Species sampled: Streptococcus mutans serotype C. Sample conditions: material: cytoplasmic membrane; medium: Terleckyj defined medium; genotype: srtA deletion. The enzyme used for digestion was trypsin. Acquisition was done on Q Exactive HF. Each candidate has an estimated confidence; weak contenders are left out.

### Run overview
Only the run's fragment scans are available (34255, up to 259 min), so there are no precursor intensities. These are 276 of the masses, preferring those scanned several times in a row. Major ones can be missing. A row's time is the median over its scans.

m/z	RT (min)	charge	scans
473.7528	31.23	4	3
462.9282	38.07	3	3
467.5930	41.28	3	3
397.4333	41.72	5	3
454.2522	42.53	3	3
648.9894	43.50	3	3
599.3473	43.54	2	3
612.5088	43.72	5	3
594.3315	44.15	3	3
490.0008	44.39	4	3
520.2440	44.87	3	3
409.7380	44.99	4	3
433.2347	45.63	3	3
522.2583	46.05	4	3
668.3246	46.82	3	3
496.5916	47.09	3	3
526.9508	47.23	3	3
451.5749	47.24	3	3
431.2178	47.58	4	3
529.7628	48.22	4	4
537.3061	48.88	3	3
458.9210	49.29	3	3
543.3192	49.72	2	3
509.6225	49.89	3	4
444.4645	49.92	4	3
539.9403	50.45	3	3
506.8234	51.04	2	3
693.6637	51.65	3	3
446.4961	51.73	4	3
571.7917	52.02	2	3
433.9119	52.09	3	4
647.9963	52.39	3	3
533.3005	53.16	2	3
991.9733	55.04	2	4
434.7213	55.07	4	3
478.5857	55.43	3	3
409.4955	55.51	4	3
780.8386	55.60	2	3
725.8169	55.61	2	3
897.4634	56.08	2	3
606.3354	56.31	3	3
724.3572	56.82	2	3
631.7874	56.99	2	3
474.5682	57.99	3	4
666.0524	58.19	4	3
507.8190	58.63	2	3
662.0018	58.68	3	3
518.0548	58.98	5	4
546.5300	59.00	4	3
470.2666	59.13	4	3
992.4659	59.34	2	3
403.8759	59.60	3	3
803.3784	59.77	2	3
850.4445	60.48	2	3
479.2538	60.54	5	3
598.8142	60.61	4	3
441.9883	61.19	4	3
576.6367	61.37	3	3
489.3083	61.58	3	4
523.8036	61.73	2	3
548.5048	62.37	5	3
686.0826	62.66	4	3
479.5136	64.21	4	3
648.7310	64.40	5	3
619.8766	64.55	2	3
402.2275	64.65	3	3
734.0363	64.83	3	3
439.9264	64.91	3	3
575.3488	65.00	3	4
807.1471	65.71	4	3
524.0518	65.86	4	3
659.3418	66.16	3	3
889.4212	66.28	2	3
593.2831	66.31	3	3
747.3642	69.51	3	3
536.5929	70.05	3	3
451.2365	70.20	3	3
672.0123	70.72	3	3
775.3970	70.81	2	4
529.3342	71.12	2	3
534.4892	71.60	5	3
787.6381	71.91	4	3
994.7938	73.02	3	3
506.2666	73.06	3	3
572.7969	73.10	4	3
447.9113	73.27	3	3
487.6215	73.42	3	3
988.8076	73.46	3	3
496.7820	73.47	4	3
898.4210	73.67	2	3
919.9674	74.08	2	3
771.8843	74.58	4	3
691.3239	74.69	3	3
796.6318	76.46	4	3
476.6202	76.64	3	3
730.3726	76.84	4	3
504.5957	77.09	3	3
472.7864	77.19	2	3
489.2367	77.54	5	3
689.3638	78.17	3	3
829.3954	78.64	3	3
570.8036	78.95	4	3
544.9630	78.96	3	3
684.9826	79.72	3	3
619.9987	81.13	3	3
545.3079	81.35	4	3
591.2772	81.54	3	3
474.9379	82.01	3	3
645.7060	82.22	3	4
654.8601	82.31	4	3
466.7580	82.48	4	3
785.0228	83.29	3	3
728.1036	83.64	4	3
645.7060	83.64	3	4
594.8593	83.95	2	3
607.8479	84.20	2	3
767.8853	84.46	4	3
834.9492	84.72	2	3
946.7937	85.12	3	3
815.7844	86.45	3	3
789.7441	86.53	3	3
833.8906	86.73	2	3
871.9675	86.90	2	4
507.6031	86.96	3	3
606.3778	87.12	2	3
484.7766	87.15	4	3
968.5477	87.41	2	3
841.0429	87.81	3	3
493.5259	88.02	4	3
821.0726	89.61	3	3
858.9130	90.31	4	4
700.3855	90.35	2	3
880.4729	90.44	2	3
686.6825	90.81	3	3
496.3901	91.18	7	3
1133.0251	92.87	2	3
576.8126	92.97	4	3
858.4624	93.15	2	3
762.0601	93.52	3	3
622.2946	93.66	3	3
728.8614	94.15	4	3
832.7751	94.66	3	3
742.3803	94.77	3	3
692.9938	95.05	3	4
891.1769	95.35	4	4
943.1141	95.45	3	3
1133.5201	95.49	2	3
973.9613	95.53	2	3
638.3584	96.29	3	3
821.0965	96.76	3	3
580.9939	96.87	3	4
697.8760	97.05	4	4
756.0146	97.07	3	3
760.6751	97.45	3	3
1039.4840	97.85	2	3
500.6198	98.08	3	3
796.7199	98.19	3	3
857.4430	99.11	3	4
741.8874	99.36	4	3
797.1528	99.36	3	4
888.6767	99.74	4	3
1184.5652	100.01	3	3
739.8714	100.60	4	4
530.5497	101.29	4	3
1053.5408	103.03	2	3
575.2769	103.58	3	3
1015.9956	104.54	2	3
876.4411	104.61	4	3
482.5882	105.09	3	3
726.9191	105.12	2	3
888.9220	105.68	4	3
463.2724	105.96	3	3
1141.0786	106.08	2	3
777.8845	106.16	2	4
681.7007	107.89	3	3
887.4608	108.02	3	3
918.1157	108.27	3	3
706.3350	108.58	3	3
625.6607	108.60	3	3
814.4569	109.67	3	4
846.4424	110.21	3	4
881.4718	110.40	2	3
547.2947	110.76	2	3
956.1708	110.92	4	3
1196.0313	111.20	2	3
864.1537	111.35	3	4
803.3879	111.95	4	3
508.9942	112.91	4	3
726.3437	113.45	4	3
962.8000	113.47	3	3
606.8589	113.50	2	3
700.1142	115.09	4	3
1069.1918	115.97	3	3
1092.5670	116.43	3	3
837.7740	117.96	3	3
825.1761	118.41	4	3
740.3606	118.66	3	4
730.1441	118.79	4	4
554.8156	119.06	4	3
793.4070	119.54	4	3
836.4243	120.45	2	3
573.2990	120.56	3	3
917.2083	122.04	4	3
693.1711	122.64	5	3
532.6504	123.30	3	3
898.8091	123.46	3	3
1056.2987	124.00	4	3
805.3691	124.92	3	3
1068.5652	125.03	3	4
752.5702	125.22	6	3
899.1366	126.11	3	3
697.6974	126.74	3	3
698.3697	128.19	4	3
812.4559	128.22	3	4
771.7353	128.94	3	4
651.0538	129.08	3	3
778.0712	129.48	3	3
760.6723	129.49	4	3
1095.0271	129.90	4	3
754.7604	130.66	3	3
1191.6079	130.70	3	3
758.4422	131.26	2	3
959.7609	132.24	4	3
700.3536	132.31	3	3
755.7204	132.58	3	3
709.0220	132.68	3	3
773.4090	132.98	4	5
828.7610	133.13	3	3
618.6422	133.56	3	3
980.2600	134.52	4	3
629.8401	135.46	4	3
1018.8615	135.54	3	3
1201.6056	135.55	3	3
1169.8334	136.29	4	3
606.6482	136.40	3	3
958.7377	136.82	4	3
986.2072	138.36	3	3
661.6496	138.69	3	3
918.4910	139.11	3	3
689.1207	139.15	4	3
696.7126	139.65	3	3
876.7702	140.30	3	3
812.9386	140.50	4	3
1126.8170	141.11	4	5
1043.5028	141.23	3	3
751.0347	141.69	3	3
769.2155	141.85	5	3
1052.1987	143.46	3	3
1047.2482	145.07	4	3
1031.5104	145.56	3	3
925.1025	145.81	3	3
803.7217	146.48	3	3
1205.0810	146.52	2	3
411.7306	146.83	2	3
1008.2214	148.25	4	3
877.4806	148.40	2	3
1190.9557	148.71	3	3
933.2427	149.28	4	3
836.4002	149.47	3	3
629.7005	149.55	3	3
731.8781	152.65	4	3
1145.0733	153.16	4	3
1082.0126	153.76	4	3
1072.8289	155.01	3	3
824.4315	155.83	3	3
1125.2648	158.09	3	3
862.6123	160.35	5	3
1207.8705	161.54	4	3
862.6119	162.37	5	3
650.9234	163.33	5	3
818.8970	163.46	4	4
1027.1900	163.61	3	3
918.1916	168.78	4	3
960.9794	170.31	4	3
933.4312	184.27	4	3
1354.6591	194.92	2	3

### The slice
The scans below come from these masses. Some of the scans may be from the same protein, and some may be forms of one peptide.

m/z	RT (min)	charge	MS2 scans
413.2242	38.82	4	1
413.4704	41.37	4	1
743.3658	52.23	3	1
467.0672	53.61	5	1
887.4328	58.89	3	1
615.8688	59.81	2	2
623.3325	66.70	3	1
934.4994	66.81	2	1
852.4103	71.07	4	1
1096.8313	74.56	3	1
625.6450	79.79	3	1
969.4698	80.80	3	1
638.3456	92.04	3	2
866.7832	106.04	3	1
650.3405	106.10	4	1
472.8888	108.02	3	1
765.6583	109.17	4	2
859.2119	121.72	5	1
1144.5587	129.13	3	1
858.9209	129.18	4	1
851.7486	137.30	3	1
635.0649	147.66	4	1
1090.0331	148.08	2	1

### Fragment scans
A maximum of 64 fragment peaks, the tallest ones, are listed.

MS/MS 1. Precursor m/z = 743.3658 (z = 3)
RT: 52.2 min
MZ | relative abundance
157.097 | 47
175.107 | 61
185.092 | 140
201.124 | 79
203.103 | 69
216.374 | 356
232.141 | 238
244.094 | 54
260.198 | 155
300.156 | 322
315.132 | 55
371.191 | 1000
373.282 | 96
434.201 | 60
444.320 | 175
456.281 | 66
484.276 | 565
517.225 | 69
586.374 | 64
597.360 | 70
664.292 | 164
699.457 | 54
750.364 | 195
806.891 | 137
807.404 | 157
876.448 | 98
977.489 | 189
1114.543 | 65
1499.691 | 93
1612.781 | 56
Annotated peaks:
| m/z | ion |
|---|---|
| 232.141 | y2 +GR |
| 434.201 | y4 +SD |
| 664.292 | y6 +TE |
| 876.448 | y8 +LV |
| 977.489 | y9 +T |
| 1499.691 | y14 |
| 750.364 | y14²⁺ |
| 1612.781 | y15 +I |
| 806.891 | y15²⁺ |
| 203.103 | b2 +TT |
| 517.225 | b5 +ENA |
| 1114.543 | b11 |
| 185.092 | b2-H2O |
| 175.107 | a2 |
| 315.132 | internal-ENA |
Possible sequences: {"TTENAVIGVNDHTLVTESDGR": "99%"}
Source protein: Nucleoside triphosphate/diphosphate phosphatase (SMU_1781, Q8DSK1)

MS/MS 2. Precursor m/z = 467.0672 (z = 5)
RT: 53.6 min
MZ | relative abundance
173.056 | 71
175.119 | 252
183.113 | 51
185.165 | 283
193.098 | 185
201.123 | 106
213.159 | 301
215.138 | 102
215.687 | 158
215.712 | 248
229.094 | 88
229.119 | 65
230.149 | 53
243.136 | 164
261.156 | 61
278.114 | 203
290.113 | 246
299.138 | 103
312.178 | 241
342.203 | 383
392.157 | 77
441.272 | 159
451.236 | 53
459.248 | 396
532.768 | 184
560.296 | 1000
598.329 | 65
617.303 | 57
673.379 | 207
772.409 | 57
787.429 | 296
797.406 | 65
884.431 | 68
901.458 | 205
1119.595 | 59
Annotated peaks:
| m/z | ion |
|---|---|
| 261.156 | y2 +NK |
| 598.329 | y5 +SLH |
| 1119.595 | y10 |
| 560.296 | y10²⁺ |
| 213.159 | b2 +VL |
| 342.203 | b3 +E |
| 441.272 | b4 +V |
| 185.165 | a2 |
Possible sequences: {"VLEVITGVATTKVEGVHSLHNK": "90%"}
Source protein: Asp23/Gls24 family envelope stress response protein (IGS65_009225, A0AAX1K5B7)

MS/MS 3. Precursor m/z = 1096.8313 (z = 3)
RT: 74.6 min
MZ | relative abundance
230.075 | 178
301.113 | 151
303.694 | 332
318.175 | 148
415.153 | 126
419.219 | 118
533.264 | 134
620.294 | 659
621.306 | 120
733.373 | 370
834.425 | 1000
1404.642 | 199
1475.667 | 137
Annotated peaks:
| m/z | ion |
|---|---|
| 318.175 | y3 +NGK |
| 419.219 | y4 +T |
| 533.264 | y5 +N |
| 620.294 | y6 +S |
| 733.373 | y7 +L |
| 834.425 | y8 +T |
| 230.075 | b2 +ND |
| 301.113 | b3 +A |
| 415.153 | b4 +N |
Possible sequences: {"NDANSTTQSQTSITTDFADGGNNITLSNTNGK isolated at M+1": "55%", "NDANSTTQSQTSITTDFADGGN[+0.9840]NITLSNTNGK": "10%", "NDANSTTQSQ[+0.9840]TSITTDFADGGNNITLSNTNGK": "5%", "NDANSTTQ[+0.9840]SQTSITTDFADGGNNITLSNTNGK": "5%"}
Either deamidation, or the instrument picked a heavier isotope.
Source protein: Helix-turn-helix domain-containing protein (IGS65_007530, A0AAX1K288), if the peptide is right

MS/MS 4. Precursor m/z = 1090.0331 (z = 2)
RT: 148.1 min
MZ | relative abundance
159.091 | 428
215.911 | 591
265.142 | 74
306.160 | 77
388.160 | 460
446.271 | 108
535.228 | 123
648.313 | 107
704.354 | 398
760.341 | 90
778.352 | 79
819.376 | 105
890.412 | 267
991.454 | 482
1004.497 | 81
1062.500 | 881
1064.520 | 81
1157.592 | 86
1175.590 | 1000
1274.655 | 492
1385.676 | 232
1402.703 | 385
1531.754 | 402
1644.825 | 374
Annotated peaks:
| m/z | ion |
|---|---|
| 446.271 | y4 |
| 704.354 | y6 +EE |
| 819.376 | y7 +D |
| 890.412 | y8 +A |
| 991.454 | y9 +T |
| 1062.500 | y10 +A |
| 1175.590 | y11 +I |
| 1274.655 | y12 +V |
| 1402.703 | y13 +Q |
| 1531.754 | y14 +E |
| 1644.825 | y15 +L |
| 388.160 | b3 +SNW |
| 535.228 | b4 +F |
| 648.313 | b5 +L |
| 1157.592 | y11-H2O |
| 1385.676 | y13-NH3 |
| 159.091 | immonium W |
Possible sequences: {"SNWFLEQVIATADEELASR": "99%"}
Source protein: Aminopeptidase (pepC, Q8DVL5)

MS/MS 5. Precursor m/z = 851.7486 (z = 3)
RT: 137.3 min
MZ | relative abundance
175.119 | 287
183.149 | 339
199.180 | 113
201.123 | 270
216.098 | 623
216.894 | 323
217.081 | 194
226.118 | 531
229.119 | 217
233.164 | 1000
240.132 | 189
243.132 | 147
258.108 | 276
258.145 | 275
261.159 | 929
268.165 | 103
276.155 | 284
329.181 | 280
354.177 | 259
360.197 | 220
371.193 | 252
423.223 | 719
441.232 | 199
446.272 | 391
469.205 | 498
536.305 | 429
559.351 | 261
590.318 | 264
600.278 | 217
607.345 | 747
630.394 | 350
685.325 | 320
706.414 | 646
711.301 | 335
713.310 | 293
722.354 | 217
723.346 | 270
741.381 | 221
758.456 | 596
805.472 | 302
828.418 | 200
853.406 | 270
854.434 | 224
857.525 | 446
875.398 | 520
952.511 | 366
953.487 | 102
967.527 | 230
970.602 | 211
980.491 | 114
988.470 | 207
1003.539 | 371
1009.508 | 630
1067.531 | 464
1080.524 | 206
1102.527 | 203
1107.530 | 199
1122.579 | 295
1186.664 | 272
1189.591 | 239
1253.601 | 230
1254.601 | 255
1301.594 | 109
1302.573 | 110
Annotated peaks:
| m/z | ion |
|---|---|
| 276.155 | y2 +EK |
| 423.223 | y3 +F |
| 536.305 | y4 +L |
| 607.345 | y5 +A |
| 706.414 | y6 +V |
| 805.472 | y7 +V |
| 952.511 | y8 +M[+15.9949] |
| 1067.531 | y9 +D |
| 1253.601 | y10 +W |
| 261.159 | b2 +FL |
| 590.318 | b5 +LDT |
| 258.145 | y2-H2O |
| 1003.539 | y9-CH4SO |
| 233.164 | a2 |
| 354.177 | internal-PQQ |
| 469.205 | internal-PQQD |
| 1254.601 | y10 isotope |
Possible sequences: {"FLLDTPQQDGGQWDM[+15.9949]VVALFEK": "99%"}
Source protein: Aminopeptidase (pepC, Q8DVL5)

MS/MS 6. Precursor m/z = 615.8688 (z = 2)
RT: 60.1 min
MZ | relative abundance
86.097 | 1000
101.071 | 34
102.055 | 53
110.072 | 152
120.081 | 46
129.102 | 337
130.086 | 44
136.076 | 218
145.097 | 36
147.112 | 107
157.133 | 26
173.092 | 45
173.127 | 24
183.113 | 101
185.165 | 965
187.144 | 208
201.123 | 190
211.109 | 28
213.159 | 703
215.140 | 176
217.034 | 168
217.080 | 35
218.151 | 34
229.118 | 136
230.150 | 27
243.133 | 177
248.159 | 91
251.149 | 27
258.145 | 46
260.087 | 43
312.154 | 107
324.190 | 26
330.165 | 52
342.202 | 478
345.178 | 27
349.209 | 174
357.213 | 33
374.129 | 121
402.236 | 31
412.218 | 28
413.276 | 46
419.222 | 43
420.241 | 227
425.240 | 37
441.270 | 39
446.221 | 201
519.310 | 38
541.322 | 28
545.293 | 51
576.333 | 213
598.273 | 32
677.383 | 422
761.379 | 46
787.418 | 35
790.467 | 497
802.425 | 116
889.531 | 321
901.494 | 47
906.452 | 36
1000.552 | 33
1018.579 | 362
Relative to scan 2, the neutral mass is about 1100.58 Da lighter. The peaks in common include that scan's b2, b3 and b4.
Annotated peaks:
| m/z | ion |
|---|---|
| 147.112 | y1 +K |
| 248.159 | y2 +T |
| 349.209 | y3 +T |
| 420.241 | y4 +A |
| 519.310 | y5 +V |
| 576.333 | y6 +G |
| 677.383 | y7 +T |
| 790.467 | y8 +I |
| 889.531 | y9 +V |
| 1018.579 | y10 +E |
| 213.159 | b2 +VL |
| 342.202 | b3 +E |
| 441.270 | b4 +V |
| 129.102 | y1-H2O |
| 130.086 | y1-NH3 |
| 230.150 | y2-H2O |
| 402.236 | y4-H2O |
| 1000.552 | y10-H2O |
| 324.190 | b3-H2O |
| 185.165 | a2 |
| 413.276 | a4 |
| 145.097 | internal-AT-CO |
| 173.092 | internal-AT |
| 187.144 | internal-IT-CO |
| 211.109 | internal-EV-H2O |
| 215.140 | internal-IT |
| 229.118 | internal-EV |
| 243.133 | internal-LE |
| 258.145 | internal-TGV |
| 86.097 | immonium L/I |
| 102.055 | immonium E |
Possible sequences: {"VLEVITGVATTK": "99%"}
Source protein: Asp23/Gls24 family envelope stress response protein (IGS65_009225, A0AAX1K5B7)
Likely co-fragmented peptide: LSELLEVPSDK, 2+, precursor 615.33. Ions: b2 201.123, b3 330.165, y4 446.221, y5 545.293, y7 787.418

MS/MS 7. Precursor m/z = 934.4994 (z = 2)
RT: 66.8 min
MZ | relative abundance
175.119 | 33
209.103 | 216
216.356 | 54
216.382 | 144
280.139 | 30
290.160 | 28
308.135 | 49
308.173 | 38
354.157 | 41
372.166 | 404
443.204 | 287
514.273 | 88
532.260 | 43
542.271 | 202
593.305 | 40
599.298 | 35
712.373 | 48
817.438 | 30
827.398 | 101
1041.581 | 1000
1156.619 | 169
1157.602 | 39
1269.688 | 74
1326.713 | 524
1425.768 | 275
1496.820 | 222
Annotated peaks:
| m/z | ion |
|---|---|
| 175.119 | y1 +R |
| 532.260 | y4 +HGY |
| 1041.581 | y9 |
| 1156.619 | y10 +D |
| 1269.688 | y11 +L |
| 1326.713 | y12 +G |
| 1425.768 | y13 +V |
| 1496.820 | y14 +A |
| 817.438 | y15²⁺ +H |
| 372.166 | b3 +YAH |
| 443.204 | b4 +A |
| 542.271 | b5 +V |
| 599.298 | b6 +G |
| 712.373 | b7 +L |
| 827.398 | b8 +D |
| 354.157 | b3-H2O |
| 514.273 | a5 |
| 209.103 | internal-AH |
| 280.139 | internal-AHA |
| 308.173 | internal-HAV |
Possible sequences: {"YAHAVGLDPVSIIHGYR": "90%"}
Source protein: Helix-turn-helix domain-containing protein (IGS65_007530, A0AAX1K288)

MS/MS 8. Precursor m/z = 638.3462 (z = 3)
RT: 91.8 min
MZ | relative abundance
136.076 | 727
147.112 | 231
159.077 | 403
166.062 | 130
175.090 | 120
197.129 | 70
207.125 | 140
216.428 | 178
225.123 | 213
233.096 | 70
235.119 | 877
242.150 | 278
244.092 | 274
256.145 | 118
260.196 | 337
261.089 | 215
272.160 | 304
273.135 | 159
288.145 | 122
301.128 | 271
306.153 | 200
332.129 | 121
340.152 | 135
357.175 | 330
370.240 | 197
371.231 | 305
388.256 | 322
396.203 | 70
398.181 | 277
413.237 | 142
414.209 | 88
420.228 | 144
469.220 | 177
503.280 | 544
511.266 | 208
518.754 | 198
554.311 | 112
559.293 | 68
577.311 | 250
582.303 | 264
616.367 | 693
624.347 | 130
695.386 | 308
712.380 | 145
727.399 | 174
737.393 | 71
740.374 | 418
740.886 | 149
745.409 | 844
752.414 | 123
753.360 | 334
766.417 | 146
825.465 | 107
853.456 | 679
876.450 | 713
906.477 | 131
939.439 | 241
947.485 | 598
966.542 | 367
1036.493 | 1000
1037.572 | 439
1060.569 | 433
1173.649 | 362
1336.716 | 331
Annotated peaks:
| m/z | ion |
|---|---|
| 147.112 | y1 +K |
| 260.196 | y2 +L |
| 388.256 | y3 +Q |
| 503.280 | y4 +D |
| 616.367 | y5 +L |
| 745.409 | y6 +E |
| 876.450 | y7 +M |
| 947.485 | y8 +A |
| 1060.569 | y9 +L |
| 1173.649 | y10 +I |
| 1336.716 | y11 +Y |
| 737.393 | y12²⁺ +H |
| 906.477 | y16²⁺ |
| 159.077 | b2 +TG |
| 272.160 | b3 +I |
| 577.311 | b6 +APH |
| 740.374 | b7 +Y |
| 853.456 | b8 +I |
| 966.542 | b9 +L |
| 1037.572 | b10 +A |
| 371.231 | y3-NH3 |
| 727.399 | y6-H2O |
| 559.293 | b6-H2O |
| 712.380 | a7 |
| 825.465 | a8 |
| 207.125 | internal-PH-CO |
| 233.096 | internal-ME-CO |
| 235.119 | internal-PH |
| 242.150 | internal-QL |
| 244.092 | internal-DQ |
| 261.089 | internal-ME |
| 273.135 | internal-HY-CO |
| 301.128 | internal-HY |
| 332.129 | internal-AME |
| 357.175 | internal-LDQ |
| 398.181 | internal-PHY |
| 469.220 | internal-APHY |
| 511.266 | internal-PHYI |
| 624.347 | internal-PHYIL |
| 695.386 | internal-PHYILA |
| 136.076 | immonium Y |
Possible sequences: {"TGIAPHYILAMELDQLK": "99%"}
Source protein: Helix-turn-helix domain-containing protein (IGS65_007530, A0AAX1K288)

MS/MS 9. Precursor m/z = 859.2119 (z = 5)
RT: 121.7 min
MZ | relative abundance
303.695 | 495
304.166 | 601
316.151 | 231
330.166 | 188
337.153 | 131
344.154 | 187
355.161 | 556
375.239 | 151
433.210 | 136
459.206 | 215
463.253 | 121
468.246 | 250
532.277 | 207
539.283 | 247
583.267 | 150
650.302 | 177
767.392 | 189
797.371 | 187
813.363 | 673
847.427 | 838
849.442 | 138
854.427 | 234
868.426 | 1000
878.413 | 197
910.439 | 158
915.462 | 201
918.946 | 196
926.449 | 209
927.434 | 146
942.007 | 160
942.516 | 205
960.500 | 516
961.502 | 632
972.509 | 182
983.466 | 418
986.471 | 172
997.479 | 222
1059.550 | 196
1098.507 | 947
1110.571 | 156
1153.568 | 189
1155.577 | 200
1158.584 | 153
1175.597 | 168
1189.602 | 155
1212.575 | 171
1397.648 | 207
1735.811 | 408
Annotated peaks:
| m/z | ion |
|---|---|
| 650.302 | y6 |
| 878.413 | y8 +VE |
| 1153.568 | y10 +FK |
| 1397.648 | y12 +ED |
| 1735.811 | y15 +PQI |
| 868.426 | y15²⁺ |
| 918.946 | y16²⁺ +T |
| 983.466 | y17²⁺ +E |
| 1098.507 | y19²⁺ +TE |
| 1212.575 | y21²⁺ +N[+0.9840]I |
| 330.166 | b3 +SIE |
| 459.206 | b4 +E |
| 813.363 | b7 +PQE |
| 926.449 | b8 +L |
| 997.479 | b9 +A |
| 1110.571 | b10 +I |
| 910.439 | y16-NH3²⁺ |
| 316.151 | internal-IDS |
| 337.153 | internal-EPQ-H2O |
| 355.161 | internal-EPQ |
| 375.239 | internal-FKV |
| 468.246 | internal-PQEL |
| 539.283 | internal-PQELA |
Possible sequences: {"SIEEPQELAIDSLDVTQN[+0.9840]ITEETPQIEDFKVESEEASK": "75%", "SIEEPQELAIDSLDVTQNITEETPQIEDFKVESEEASK isolated at M+1": "10%"}
Either deamidation, or the instrument picked a heavier isotope.
Source protein: Helix-turn-helix domain-containing protein (IGS65_007530, A0AAX1K288)

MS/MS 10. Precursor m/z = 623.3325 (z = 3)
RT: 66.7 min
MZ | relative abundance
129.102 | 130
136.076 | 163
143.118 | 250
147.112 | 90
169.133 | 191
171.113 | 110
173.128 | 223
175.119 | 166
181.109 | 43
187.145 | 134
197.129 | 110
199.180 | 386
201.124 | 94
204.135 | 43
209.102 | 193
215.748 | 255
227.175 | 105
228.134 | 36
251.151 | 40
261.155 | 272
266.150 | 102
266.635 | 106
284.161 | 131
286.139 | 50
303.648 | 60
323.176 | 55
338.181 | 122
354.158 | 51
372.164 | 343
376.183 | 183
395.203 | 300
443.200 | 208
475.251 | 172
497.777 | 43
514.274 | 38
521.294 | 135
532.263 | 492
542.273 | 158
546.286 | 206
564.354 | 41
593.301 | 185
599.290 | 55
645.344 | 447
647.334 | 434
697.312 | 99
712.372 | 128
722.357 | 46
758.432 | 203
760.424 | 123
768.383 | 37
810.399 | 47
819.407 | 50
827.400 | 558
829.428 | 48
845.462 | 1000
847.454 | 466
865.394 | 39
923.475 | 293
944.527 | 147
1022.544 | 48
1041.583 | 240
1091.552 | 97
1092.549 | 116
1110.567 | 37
Same neutral mass as scan 7, at another charge and at about the same time. Shared peaks include that scan's b4, b5, b6, b7, b8, y1, y4 and y9.
Annotated peaks:
| m/z | ion |
|---|---|
| 175.119 | y1 +R |
| 338.181 | y2 +Y |
| 395.203 | y3 +G |
| 532.263 | y4 +H |
| 266.635 | y4²⁺ |
| 645.344 | y5 +I |
| 323.176 | y5²⁺ |
| 758.432 | y6 +I |
| 845.462 | y7 +S |
| 944.527 | y8 +V |
| 1041.583 | y9 +P |
| 521.294 | y9²⁺ |
| 372.164 | b3 +YAH |
| 443.200 | b4 +A |
| 542.273 | b5 +V |
| 599.290 | b6 +G |
| 712.372 | b7 +L |
| 827.400 | b8 +D |
| 1110.567 | b11 +PVS |
| 354.158 | b3-H2O |
| 1092.549 | b11-H2O |
| 514.274 | a5 |
| 143.118 | internal-AV-CO |
| 169.133 | internal-PV-CO |
| 171.113 | internal-AV |
| 173.128 | internal-SI-CO |
| 181.109 | internal-AH-CO |
| 197.129 | internal-PV |
| 199.180 | internal-II-CO |
| 201.124 | internal-SI |
| 209.102 | internal-AH |
| 227.175 | internal-II |
| 228.134 | internal-AVG |
| 251.151 | internal-IH |
| 266.150 | internal-PVS-H2O |
| 284.161 | internal-PVS |
| 286.139 | internal-GLD |
| 136.076 | immonium Y |
Possible sequences: {"YAHAVGLDPVSIIHGYR": "99%"}
Source protein: Helix-turn-helix domain-containing protein (IGS65_007530, A0AAX1K288)

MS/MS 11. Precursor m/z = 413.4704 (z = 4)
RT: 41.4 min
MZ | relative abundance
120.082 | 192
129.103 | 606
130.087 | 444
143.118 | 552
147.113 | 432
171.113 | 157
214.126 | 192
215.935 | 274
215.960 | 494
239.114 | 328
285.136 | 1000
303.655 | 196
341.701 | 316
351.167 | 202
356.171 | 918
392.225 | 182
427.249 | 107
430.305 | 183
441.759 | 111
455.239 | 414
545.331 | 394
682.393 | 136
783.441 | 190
Annotated peaks:
| m/z | ion |
|---|---|
| 147.113 | y1 +K |
| 430.305 | y4 +GLL |
| 545.331 | y5 +N[+0.9840] |
| 682.393 | y6 +H |
| 341.701 | y6²⁺ |
| 783.441 | y7 +T |
| 392.225 | y7²⁺ |
| 441.759 | y8²⁺ +V |
| 285.136 | b2 +FH |
| 356.171 | b3 +A |
| 455.239 | b4 +V |
| 129.103 | y1-H2O |
| 130.087 | y1-NH3 |
| 427.249 | a4 |
| 143.118 | internal-AV-CO |
| 171.113 | internal-AV |
| 239.114 | internal-TH |
| 120.082 | immonium F |
Possible sequences: {"FHAVENAVTHN[+0.9840]GLLK": "99%"}
Source protein: Aminopeptidase (pepC, Q8DVL5)

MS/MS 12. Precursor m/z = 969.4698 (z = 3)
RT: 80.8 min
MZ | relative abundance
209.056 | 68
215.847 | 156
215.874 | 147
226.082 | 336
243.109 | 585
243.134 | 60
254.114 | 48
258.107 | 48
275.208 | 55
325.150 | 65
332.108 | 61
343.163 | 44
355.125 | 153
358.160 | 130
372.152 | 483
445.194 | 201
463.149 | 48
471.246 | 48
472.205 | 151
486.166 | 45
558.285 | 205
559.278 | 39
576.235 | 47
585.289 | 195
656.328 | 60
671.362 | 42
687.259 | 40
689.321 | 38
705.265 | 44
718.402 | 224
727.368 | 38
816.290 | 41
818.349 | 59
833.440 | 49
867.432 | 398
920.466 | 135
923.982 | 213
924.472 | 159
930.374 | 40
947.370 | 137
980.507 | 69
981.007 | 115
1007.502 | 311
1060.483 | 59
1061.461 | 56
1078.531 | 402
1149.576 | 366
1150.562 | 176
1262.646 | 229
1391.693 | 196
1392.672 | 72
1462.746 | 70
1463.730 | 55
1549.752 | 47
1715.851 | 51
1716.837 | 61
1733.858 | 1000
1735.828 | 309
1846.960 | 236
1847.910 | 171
Annotated peaks:
| m/z | ion |
|---|---|
| 275.208 | y2 +KK |
| 718.402 | y6 |
| 833.440 | y7 +D |
| 920.466 | y8 +S |
| 1007.502 | y9 +S |
| 1078.531 | y10 +A |
| 1149.576 | y11 +A |
| 1262.646 | y12 +L |
| 1391.693 | y13 +E |
| 1462.746 | y14 +A |
| 1549.752 | y15 +S |
| 1733.858 | y17 +PS |
| 867.432 | y17²⁺ |
| 1846.960 | y18 +L |
| 923.982 | y18²⁺ |
| 980.507 | y19²⁺ +I |
| 243.109 | b2 +NQ |
| 372.152 | b3 +E |
| 705.265 | b6 +MSD |
| 947.370 | b8 +EL |
| 1715.851 | y17-H2O |
| 1716.837 | y17-NH3 |
| 1150.562 | y22-NH3²⁺ |
| 226.082 | b2-NH3 |
| 355.125 | b3-NH3 |
| 486.166 | b4-NH3 |
| 816.290 | b7-H2O |
| 243.134 | internal-EL |
| 258.107 | internal-QE |
| 332.108 | internal-SDE |
| 343.163 | internal-PSSA |
| 358.160 | internal-DEL |
| 445.194 | internal-SDEL |
| 463.149 | internal-EMSD |
| 471.246 | internal-DELI |
| 472.205 | internal-PSSAE |
| 585.289 | internal-PSSAEL |
| 981.007 | y19²⁺ isotope |
Possible sequences: {"NQEMSDELILPSSAELAASSDSNIEKK": "99%"}
Source protein: Helix-turn-helix domain-containing protein (IGS65_007530, A0AAX1K288)

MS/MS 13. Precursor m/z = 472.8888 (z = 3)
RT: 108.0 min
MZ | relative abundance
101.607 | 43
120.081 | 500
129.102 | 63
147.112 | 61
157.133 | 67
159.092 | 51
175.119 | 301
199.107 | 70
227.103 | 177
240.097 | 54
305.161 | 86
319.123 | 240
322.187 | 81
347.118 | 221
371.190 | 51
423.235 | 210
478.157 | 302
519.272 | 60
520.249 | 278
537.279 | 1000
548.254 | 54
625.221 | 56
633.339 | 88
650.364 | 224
Annotated peaks:
| m/z | ion |
|---|---|
| 175.119 | y1 +R |
| 322.187 | y2 +F |
| 423.235 | y3 +T |
| 537.279 | y4 +N |
| 650.364 | y5 +L |
| 347.118 | b2 +C[+57.0215]W |
| 478.157 | b3 +M |
| 625.221 | b4 +F |
| 305.161 | y2-NH3 |
| 519.272 | y4-H2O |
| 520.249 | y4-NH3 |
| 633.339 | y5-NH3 |
| 319.123 | a2 |
| 120.081 | immonium F |
| 159.092 | immonium W |
Possible sequences: {"C[+57.0215]WMFAALNTFR": "99%"}
Source protein: Aminopeptidase (pepC, Q8DVL5)

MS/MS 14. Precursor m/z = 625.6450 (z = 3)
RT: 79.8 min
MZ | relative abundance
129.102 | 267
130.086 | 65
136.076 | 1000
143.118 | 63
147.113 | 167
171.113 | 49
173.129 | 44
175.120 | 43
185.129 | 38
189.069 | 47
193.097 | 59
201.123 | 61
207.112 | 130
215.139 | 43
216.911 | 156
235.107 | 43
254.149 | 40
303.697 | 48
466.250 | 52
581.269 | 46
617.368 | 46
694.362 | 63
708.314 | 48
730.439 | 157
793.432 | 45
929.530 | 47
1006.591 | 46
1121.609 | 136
Annotated peaks:
| m/z | ion |
|---|---|
| 147.113 | y1 +K |
| 617.368 | y5 |
| 730.439 | y6 +L |
| 1006.591 | y8 +YI |
| 1121.609 | y9 +D |
| 189.069 | b2 +MG |
| 129.102 | y1-H2O |
| 130.086 | y1-NH3 |
| 136.076 | immonium Y |
Possible sequences: {"MGYSSDIDYILKENVK": "90%"}
Source protein: Nucleoside triphosphate/diphosphate phosphatase (SMU_1781, Q8DSK1)

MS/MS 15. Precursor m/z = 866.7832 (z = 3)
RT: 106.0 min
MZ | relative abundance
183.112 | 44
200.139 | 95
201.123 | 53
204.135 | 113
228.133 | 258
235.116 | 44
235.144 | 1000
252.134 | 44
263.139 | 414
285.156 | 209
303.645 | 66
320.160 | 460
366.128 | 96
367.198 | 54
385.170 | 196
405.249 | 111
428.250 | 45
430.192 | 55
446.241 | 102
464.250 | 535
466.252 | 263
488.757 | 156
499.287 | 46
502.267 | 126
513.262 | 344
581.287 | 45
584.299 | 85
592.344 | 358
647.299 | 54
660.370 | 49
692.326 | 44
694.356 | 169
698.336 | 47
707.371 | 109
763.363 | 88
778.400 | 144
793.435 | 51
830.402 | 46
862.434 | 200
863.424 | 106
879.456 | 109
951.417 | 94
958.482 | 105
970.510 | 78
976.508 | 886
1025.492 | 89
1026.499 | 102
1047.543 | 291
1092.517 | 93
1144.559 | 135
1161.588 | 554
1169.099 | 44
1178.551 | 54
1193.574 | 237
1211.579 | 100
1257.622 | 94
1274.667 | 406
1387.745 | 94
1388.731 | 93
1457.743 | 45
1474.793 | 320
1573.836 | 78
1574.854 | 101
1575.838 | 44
Annotated peaks:
| m/z | ion |
|---|---|
| 204.135 | y2 +GK |
| 367.198 | y3 +Y |
| 464.250 | y4 +P |
| 592.344 | y5 +K |
| 707.371 | y6 +D |
| 879.456 | y8 +TA |
| 976.508 | y9 +P |
| 488.757 | y9²⁺ |
| 1047.543 | y10 +A |
| 1161.588 | y11 +N |
| 1274.667 | y12 +I |
| 1387.745 | y13 +I |
| 1474.793 | y14 +S |
| 263.139 | b2 +YV |
| 320.160 | b3 +G |
| 660.370 | b6 +LNL |
| 862.434 | b8 +SD |
| 1025.492 | b9 +Y |
| 446.241 | y4-H2O |
| 1144.559 | y11-NH3 |
| 1193.574 | b11-H2O |
| 235.144 | a2 |
| 183.112 | internal-LS-H2O |
| 200.139 | internal-LN-CO |
| 201.123 | internal-LS |
| 228.133 | internal-LN |
| 285.156 | internal-GLN |
| 366.128 | internal-SDY |
| 385.170 | internal-PTAD |
| 428.250 | internal-LNLS |
| 430.192 | internal-NLSD |
| 513.262 | internal-PTADK |
| 1026.499 | b9 isotope |
Possible sequences: {"YVGLNLSDYVSIINAPTADKPYGK": "99%"}
Source protein: Aminopeptidase (pepC, Q8DVL5)

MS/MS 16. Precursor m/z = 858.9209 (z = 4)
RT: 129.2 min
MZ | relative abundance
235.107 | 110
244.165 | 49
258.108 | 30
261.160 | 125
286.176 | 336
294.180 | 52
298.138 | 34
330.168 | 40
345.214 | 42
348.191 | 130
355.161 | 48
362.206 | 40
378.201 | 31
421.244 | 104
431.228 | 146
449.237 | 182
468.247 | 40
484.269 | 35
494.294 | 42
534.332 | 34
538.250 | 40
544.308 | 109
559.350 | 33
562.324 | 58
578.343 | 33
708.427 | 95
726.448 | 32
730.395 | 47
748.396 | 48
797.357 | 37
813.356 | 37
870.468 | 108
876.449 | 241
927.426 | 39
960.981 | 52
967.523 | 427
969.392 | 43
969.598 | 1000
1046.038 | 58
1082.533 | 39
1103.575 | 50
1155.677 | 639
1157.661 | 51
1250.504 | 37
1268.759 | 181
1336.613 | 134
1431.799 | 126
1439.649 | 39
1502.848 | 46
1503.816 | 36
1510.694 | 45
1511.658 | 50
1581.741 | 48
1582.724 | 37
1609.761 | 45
Annotated peaks:
| m/z | ion |
|---|---|
| 294.180 | y2 +FK |
| 538.250 | y4 +ED |
| 876.449 | y7 +PQI |
| 1336.613 | y11 |
| 330.168 | b3 +SIE |
| 813.356 | b7 |
Possible sequences: {"SIEEPQELAIDSLDVTQNITEETPQIEDFK isolated at M+1": "55%"}
Source protein: Helix-turn-helix domain-containing protein (IGS65_007530, A0AAX1K288), if the peptide is right

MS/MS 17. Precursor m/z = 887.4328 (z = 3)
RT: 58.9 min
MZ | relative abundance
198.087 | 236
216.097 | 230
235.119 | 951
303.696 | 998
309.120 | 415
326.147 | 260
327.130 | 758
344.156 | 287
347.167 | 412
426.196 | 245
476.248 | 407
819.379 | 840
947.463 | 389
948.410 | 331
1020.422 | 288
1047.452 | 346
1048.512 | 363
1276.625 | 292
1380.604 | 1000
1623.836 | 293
Annotated peaks:
| m/z | ion |
|---|---|
| 476.248 | y4 |
| 819.379 | y7 +DEV |
| 947.463 | y8 +K |
| 1048.512 | y9 +T |
| 1276.625 | y11 +DL |
| 1623.836 | y14 +FSI |
| 216.097 | b2 +QS |
| 344.156 | b3 +Q |
| 198.087 | b2-H2O |
| 326.147 | b3-H2O |
| 327.130 | b3-NH3 |
| 426.196 | b4-NH3 |
| 1020.422 | b9-NH3 |
Possible sequences: {"QSQVENDHVFSIDLTKDEVSNQK": "90%"}
Source protein: Aminopeptidase (pepC, Q8DVL5)

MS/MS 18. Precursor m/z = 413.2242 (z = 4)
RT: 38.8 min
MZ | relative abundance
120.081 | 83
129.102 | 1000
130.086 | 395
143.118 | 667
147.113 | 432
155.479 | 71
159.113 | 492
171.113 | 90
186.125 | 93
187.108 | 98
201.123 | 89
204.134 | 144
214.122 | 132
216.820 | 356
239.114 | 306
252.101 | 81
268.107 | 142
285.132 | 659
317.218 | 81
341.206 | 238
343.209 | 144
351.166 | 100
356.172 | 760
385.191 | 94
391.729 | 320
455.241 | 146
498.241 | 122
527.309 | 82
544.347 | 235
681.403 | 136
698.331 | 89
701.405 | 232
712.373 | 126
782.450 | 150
Compared with scan 11, this peptide measures about 0.98 Da lighter. Shared peaks include that scan's b2, b3, b4 and y1. Moved by the same mass, divided by the ion's charge: that scan's y5 to 544.347, y6 to 681.403, y6²⁺ to 341.206, y7 to 782.450, y7²⁺ to 391.729.
Annotated peaks:
| m/z | ion |
|---|---|
| 147.113 | y1 +K |
| 544.347 | y5 |
| 681.403 | y6 +H |
| 341.206 | y6²⁺ |
| 782.450 | y7 +T |
| 391.729 | y7²⁺ |
| 285.132 | b2 +FH |
| 356.172 | b3 +A |
| 455.241 | b4 +V |
| 698.331 | b6 +EN |
| 385.191 | b7²⁺ +A |
| 129.102 | y1-H2O |
| 130.086 | y1-NH3 |
| 143.118 | internal-AV-CO |
| 171.113 | internal-AV |
| 201.123 | internal-VT |
| 239.114 | internal-TH |
| 120.081 | immonium F |
Possible sequences: {"FHAVENAVTHNGLLK": "99%"}
Source protein: Aminopeptidase (pepC, Q8DVL5)

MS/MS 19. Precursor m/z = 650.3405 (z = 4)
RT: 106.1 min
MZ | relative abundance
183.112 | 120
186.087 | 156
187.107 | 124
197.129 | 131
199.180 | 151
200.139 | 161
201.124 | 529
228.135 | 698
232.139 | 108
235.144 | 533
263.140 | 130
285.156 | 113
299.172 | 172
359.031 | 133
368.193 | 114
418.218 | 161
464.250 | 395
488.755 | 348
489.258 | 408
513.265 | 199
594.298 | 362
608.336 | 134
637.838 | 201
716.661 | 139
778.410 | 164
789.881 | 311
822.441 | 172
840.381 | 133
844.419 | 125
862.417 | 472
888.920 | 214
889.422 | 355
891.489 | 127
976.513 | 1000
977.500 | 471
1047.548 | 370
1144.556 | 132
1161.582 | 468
Same neutral mass as scan 15, at another charge and at about the same time. The peaks in common include that scan's b2, b8, y4, y9, y9²⁺, y10 and y11.
Annotated peaks:
| m/z | ion |
|---|---|
| 464.250 | y4 |
| 778.410 | y7 +ADK |
| 976.513 | y9 +PT |
| 488.755 | y9²⁺ |
| 1047.548 | y10 +A |
| 1161.582 | y11 +N |
| 637.838 | y12²⁺ +I |
| 263.140 | b2 +YV |
| 862.417 | b8 |
| 187.107 | y2-NH3 |
| 1144.556 | y11-NH3 |
| 844.419 | b8-H2O |
| 235.144 | a2 |
| 183.112 | internal-LS-H2O |
| 186.087 | internal-NA |
| 200.139 | internal-LN-CO |
| 201.124 | internal-LS |
| 228.135 | internal-LN |
| 285.156 | internal-GLN |
| 299.172 | internal-INA |
| 513.265 | internal-PTADK |
| 489.258 | y9²⁺ isotope |
Possible sequences: {"YVGLNLSDYVSIINAPTADKPYGK": "90%"}
Source protein: Aminopeptidase (pepC, Q8DVL5)

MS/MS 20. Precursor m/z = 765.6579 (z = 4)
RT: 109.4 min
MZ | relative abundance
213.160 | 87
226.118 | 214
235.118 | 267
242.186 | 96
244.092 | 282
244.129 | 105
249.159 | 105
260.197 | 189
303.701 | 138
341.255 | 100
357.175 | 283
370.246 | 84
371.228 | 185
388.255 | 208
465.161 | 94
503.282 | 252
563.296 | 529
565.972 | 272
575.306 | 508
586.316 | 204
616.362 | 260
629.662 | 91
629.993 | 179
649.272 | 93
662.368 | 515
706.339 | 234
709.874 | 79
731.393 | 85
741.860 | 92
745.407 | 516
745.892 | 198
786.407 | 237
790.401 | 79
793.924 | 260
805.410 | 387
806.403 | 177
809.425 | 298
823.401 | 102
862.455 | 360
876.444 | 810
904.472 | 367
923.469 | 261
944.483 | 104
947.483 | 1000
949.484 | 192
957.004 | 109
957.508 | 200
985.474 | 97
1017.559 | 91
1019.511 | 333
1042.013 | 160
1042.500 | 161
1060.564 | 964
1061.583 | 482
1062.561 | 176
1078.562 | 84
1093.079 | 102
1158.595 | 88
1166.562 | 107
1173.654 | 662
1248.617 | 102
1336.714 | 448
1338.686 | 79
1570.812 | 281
Relative to scan 8, this peptide measures about 1146.59 Da heavier. Recurring here: scan 8's y4, y5, y6, y7, y8, y9, y10 and y11.
Annotated peaks:
| m/z | ion |
|---|---|
| 260.197 | y2 +LK |
| 388.255 | y3 +Q |
| 503.282 | y4 +D |
| 616.362 | y5 +L |
| 745.407 | y6 +E |
| 876.444 | y7 +M |
| 947.483 | y8 +A |
| 1060.564 | y9 +L |
| 1173.654 | y10 +I |
| 1336.714 | y11 +Y |
| 1570.812 | y13 +PH |
| 957.004 | y17²⁺ |
| 1078.562 | y19²⁺ +DK |
| 242.186 | b2 +KL |
| 706.339 | b6 |
| 805.410 | b7 +V |
| 904.472 | b8 +V |
| 1019.511 | b9 +D |
| 709.874 | b13²⁺ |
| 793.924 | b15²⁺ +AP |
| 862.455 | b16²⁺ +H |
| 575.306 | b16³⁺ |
| 629.662 | b17³⁺ +Y |
| 370.246 | y3-H2O |
| 371.228 | y3-NH3 |
| 235.118 | internal-PH |
| 244.092 | internal-DQ |
| 244.129 | internal-DK |
| 357.175 | internal-LDQ |
| 465.161 | internal-SFDD |
| 629.993 | b17³⁺ isotope |
| 957.508 | y17²⁺ isotope |
Possible sequences: {"KLSFDDVVDKTGIAPHYILAMELDQLK": "99%"}
Source protein: Helix-turn-helix domain-containing protein (IGS65_007530, A0AAX1K288)

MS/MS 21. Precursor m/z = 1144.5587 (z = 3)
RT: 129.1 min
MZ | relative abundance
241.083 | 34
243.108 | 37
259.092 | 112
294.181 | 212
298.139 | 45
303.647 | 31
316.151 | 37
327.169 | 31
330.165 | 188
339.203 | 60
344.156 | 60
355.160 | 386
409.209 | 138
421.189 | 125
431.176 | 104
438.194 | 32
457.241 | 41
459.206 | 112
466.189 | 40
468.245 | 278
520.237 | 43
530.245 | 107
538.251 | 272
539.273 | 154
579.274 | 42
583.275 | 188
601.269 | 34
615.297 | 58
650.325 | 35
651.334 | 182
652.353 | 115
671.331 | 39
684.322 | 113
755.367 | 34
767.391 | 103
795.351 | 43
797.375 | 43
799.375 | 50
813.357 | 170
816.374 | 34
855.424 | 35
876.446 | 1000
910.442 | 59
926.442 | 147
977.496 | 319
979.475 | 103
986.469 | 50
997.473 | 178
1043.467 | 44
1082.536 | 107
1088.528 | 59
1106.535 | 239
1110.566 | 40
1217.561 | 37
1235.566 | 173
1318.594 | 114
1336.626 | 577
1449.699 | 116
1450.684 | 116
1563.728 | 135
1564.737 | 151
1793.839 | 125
Annotated peaks:
| m/z | ion |
|---|---|
| 294.181 | y2 +FK |
| 409.209 | y3 +D |
| 538.251 | y4 +E |
| 651.334 | y5 +I |
| 876.446 | y7 +PQ |
| 977.496 | y8 +T |
| 1106.535 | y9 +E |
| 1235.566 | y10 +E |
| 1336.626 | y11 +T |
| 1449.699 | y12 +I |
| 1563.728 | y13 +N |
| 330.165 | b3 +SIE |
| 459.206 | b4 +E |
| 684.322 | b6 +PQ |
| 813.357 | b7 +E |
| 926.442 | b8 +L |
| 997.473 | b9 +A |
| 1110.566 | b10 +I |
| 520.237 | y4-H2O |
| 1088.528 | y9-H2O |
| 1217.561 | y10-H2O |
| 1318.594 | y11-H2O |
| 795.351 | b7-H2O |
| 979.475 | b9-H2O |
| 241.083 | internal-EE-H2O |
| 243.108 | internal-QN |
| 259.092 | internal-EE |
| 298.139 | internal-IDS-H2O |
| 316.151 | internal-IDS |
| 327.169 | internal-TPQ |
| 339.203 | internal-PQI |
| 344.156 | internal-TQN |
| 355.160 | internal-EPQ |
| 431.176 | internal-DSLD |
| 457.241 | internal-TQNI |
| 468.245 | internal-PQEL |
| 583.275 | internal-PQIED |
| 1564.737 | y13 isotope |
Possible sequences: {"SIEEPQELAIDSLDVTQNITEETPQIEDFK": "99%"}
Source protein: Helix-turn-helix domain-containing protein (IGS65_007530, A0AAX1K288)

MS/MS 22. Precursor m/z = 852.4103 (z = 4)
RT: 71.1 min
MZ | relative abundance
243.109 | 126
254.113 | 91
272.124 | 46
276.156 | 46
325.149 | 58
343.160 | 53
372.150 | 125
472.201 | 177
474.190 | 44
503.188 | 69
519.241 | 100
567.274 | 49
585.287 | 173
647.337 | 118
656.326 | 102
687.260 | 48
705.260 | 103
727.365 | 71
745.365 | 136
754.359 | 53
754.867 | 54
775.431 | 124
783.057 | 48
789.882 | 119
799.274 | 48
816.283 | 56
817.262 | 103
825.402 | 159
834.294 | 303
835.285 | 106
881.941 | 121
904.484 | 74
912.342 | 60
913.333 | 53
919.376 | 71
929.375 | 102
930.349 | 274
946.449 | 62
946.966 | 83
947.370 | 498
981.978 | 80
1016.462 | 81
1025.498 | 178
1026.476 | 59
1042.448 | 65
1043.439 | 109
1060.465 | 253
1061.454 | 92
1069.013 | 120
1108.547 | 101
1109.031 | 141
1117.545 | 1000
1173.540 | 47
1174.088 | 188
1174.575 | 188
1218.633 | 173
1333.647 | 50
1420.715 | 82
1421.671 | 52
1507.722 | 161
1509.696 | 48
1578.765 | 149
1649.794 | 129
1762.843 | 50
Relative to scan 12, the neutral mass is about 500.22 Da heavier. Recurring here: that scan's b2, b3, b6 and b8. Shifted by that mass: scan 12's y2 to 775.431 (y6 here), y6 to 1218.633 (y10 here), y7 to 1333.647 (y11 here), y9 to 1507.722 (y13 here), y10 to 1578.765 (y14 here).
Annotated peaks:
| m/z | ion |
|---|---|
| 276.156 | y2 +EK |
| 519.241 | y4 +NE |
| 647.337 | y5 +K |
| 775.431 | y6 +K |
| 904.484 | y7 +E |
| 1218.633 | y10 +SNI |
| 1333.647 | y11 +D |
| 1507.722 | y13 +SS |
| 754.359 | y13²⁺ |
| 1578.765 | y14 +A |
| 789.882 | y14²⁺ |
| 1649.794 | y15 +A |
| 825.402 | y15²⁺ |
| 881.941 | y16²⁺ +L |
| 981.978 | y18²⁺ +AE |
| 1025.498 | y19²⁺ +S |
| 1069.013 | y20²⁺ +S |
| 1117.545 | y21²⁺ +P |
| 745.365 | y21³⁺ |
| 1174.088 | y22²⁺ +L |
| 783.057 | y22³⁺ |
| 243.109 | b2 +NQ |
| 372.150 | b3 +E |
| 503.188 | b4 +M |
| 705.260 | b6 +SD |
| 834.294 | b7 +E |
| 947.370 | b8 +L |
| 1060.465 | b9 +I |
| 1173.540 | b10 +L |
| 1108.547 | y21-H2O²⁺ |
| 1109.031 | y21-NH3²⁺ |
| 816.283 | b7-H2O |
| 817.262 | b7-NH3 |
| 929.375 | b8-H2O |
| 930.349 | b8-NH3 |
| 1042.448 | b9-H2O |
| 1043.439 | b9-NH3 |
| 919.376 | a8 |
| 254.113 | internal-PSS-H2O |
| 272.124 | internal-PSS |
| 343.160 | internal-PSSA |
| 472.201 | internal-PSSAE |
| 585.287 | internal-PSSAEL |
| 754.867 | y13²⁺ isotope |
Possible sequences: {"NQEMSDELILPSSAELAASSDSNIEKKNEEK": "99%"}
Source protein: Helix-turn-helix domain-containing protein (IGS65_007530, A0AAX1K288)

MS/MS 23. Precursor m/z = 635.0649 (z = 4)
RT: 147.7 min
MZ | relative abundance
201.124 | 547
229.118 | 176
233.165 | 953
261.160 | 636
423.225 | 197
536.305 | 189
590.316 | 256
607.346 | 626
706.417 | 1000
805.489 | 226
Compared with scan 5, this peptide measures about 15.99 Da lighter. Shared peaks include that scan's b2, b5, y3, y4, y5, y6 and y7.
Annotated peaks:
| m/z | ion |
|---|---|
| 423.225 | y3 +FEK |
| 536.305 | y4 +L |
| 607.346 | y5 +A |
| 706.417 | y6 +V |
| 805.489 | y7 +V |
| 261.160 | b2 +FL |
| 590.316 | b5 +LDT |
| 233.165 | a2 |
| 201.124 | internal-LD-CO |
| 229.118 | internal-LD |
Possible sequences: {"FLLDTPQQDGGQWDMVVALFEK": "90%"}
Source protein: Aminopeptidase (pepC, Q8DVL5)

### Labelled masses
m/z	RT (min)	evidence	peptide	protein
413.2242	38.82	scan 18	FHAVENAVTHNGLLK	pepC
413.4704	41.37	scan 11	FHAVENAVTHN[+0.9840]GLLK	pepC
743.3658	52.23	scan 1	TTENAVIGVNDHTLVTESDGR	SMU_1781
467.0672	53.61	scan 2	VLEVITGVATTKVEGVHSLHNK	Asp23/Gls24 family envelope stress response protein (A0AAX1K5B7)
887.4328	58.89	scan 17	QSQVENDHVFSIDLTKDEVSNQK	pepC
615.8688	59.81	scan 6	VLEVITGVATTK	Asp23/Gls24 family envelope stress response protein (A0AAX1K5B7)
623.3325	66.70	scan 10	YAHAVGLDPVSIIHGYR	Helix-turn-helix domain-containing protein (A0AAX1K288)
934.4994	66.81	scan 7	YAHAVGLDPVSIIHGYR	Helix-turn-helix domain-containing protein (A0AAX1K288)
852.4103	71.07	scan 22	NQEMSDELILPSSAELAASSDSNIEKKNEEK	Helix-turn-helix domain-containing protein (A0AAX1K288)
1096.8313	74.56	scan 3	NDANSTTQSQTSITTDFADGGNNITLSNTNGK isolated at M+1 (uncertain)	Helix-turn-helix domain-containing protein (A0AAX1K288), if the peptide is right
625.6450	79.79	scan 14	MGYSSDIDYILKENVK	SMU_1781
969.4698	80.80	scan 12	NQEMSDELILPSSAELAASSDSNIEKK	Helix-turn-helix domain-containing protein (A0AAX1K288)
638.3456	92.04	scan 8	TGIAPHYILAMELDQLK	Helix-turn-helix domain-containing protein (A0AAX1K288)
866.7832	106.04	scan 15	YVGLNLSDYVSIINAPTADKPYGK	pepC
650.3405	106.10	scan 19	YVGLNLSDYVSIINAPTADKPYGK	pepC
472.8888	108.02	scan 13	C[+57.0215]WMFAALNTFR	pepC
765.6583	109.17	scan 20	KLSFDDVVDKTGIAPHYILAMELDQLK	Helix-turn-helix domain-containing protein (A0AAX1K288)
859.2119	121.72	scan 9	SIEEPQELAIDSLDVTQN[+0.9840]ITEETPQIEDFKVESEEASK (uncertain)	Helix-turn-helix domain-containing protein (A0AAX1K288)
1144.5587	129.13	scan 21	SIEEPQELAIDSLDVTQNITEETPQIEDFK	Helix-turn-helix domain-containing protein (A0AAX1K288)
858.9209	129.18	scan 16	SIEEPQELAIDSLDVTQNITEETPQIEDFK isolated at M+1 (uncertain)	Helix-turn-helix domain-containing protein (A0AAX1K288), if the peptide is right
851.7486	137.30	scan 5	FLLDTPQQDGGQWDM[+15.9949]VVALFEK	pepC
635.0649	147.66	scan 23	FLLDTPQQDGGQWDMVVALFEK	pepC
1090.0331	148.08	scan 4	SNWFLEQVIATADEELASR	pepC

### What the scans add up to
- Scans 1 and 14: 2 peptides of Nucleoside triphosphate/diphosphate phosphatase (SMU_1781, Q8DSK1). These scans cover residues 33-53 and 131-146 of its 177 residues.
- Scans 2 and 6: 2 peptides of Asp23/Gls24 family envelope stress response protein (IGS65_009225, A0AAX1K5B7). These scans cover residues 15-36 of its 129 residues.
- Scans 4, 5, 11, 13, 15, 17, 18, 19 and 23: 6 peptides of Aminopeptidase (pepC, Q8DVL5). These scans cover residues 22-36, 42-64, 69-79, 107-125, 129-150 and 251-274 of its 444 residues.
- Scans 7, 8, 9, 10, 12, 20, 21 and 22: 7 peptides of Helix-turn-helix domain-containing protein (IGS65_007530, A0AAX1K288). These scans cover residues 16-42 and 56-141 of its 325 residues. Scans 3 and 16 may belong here too.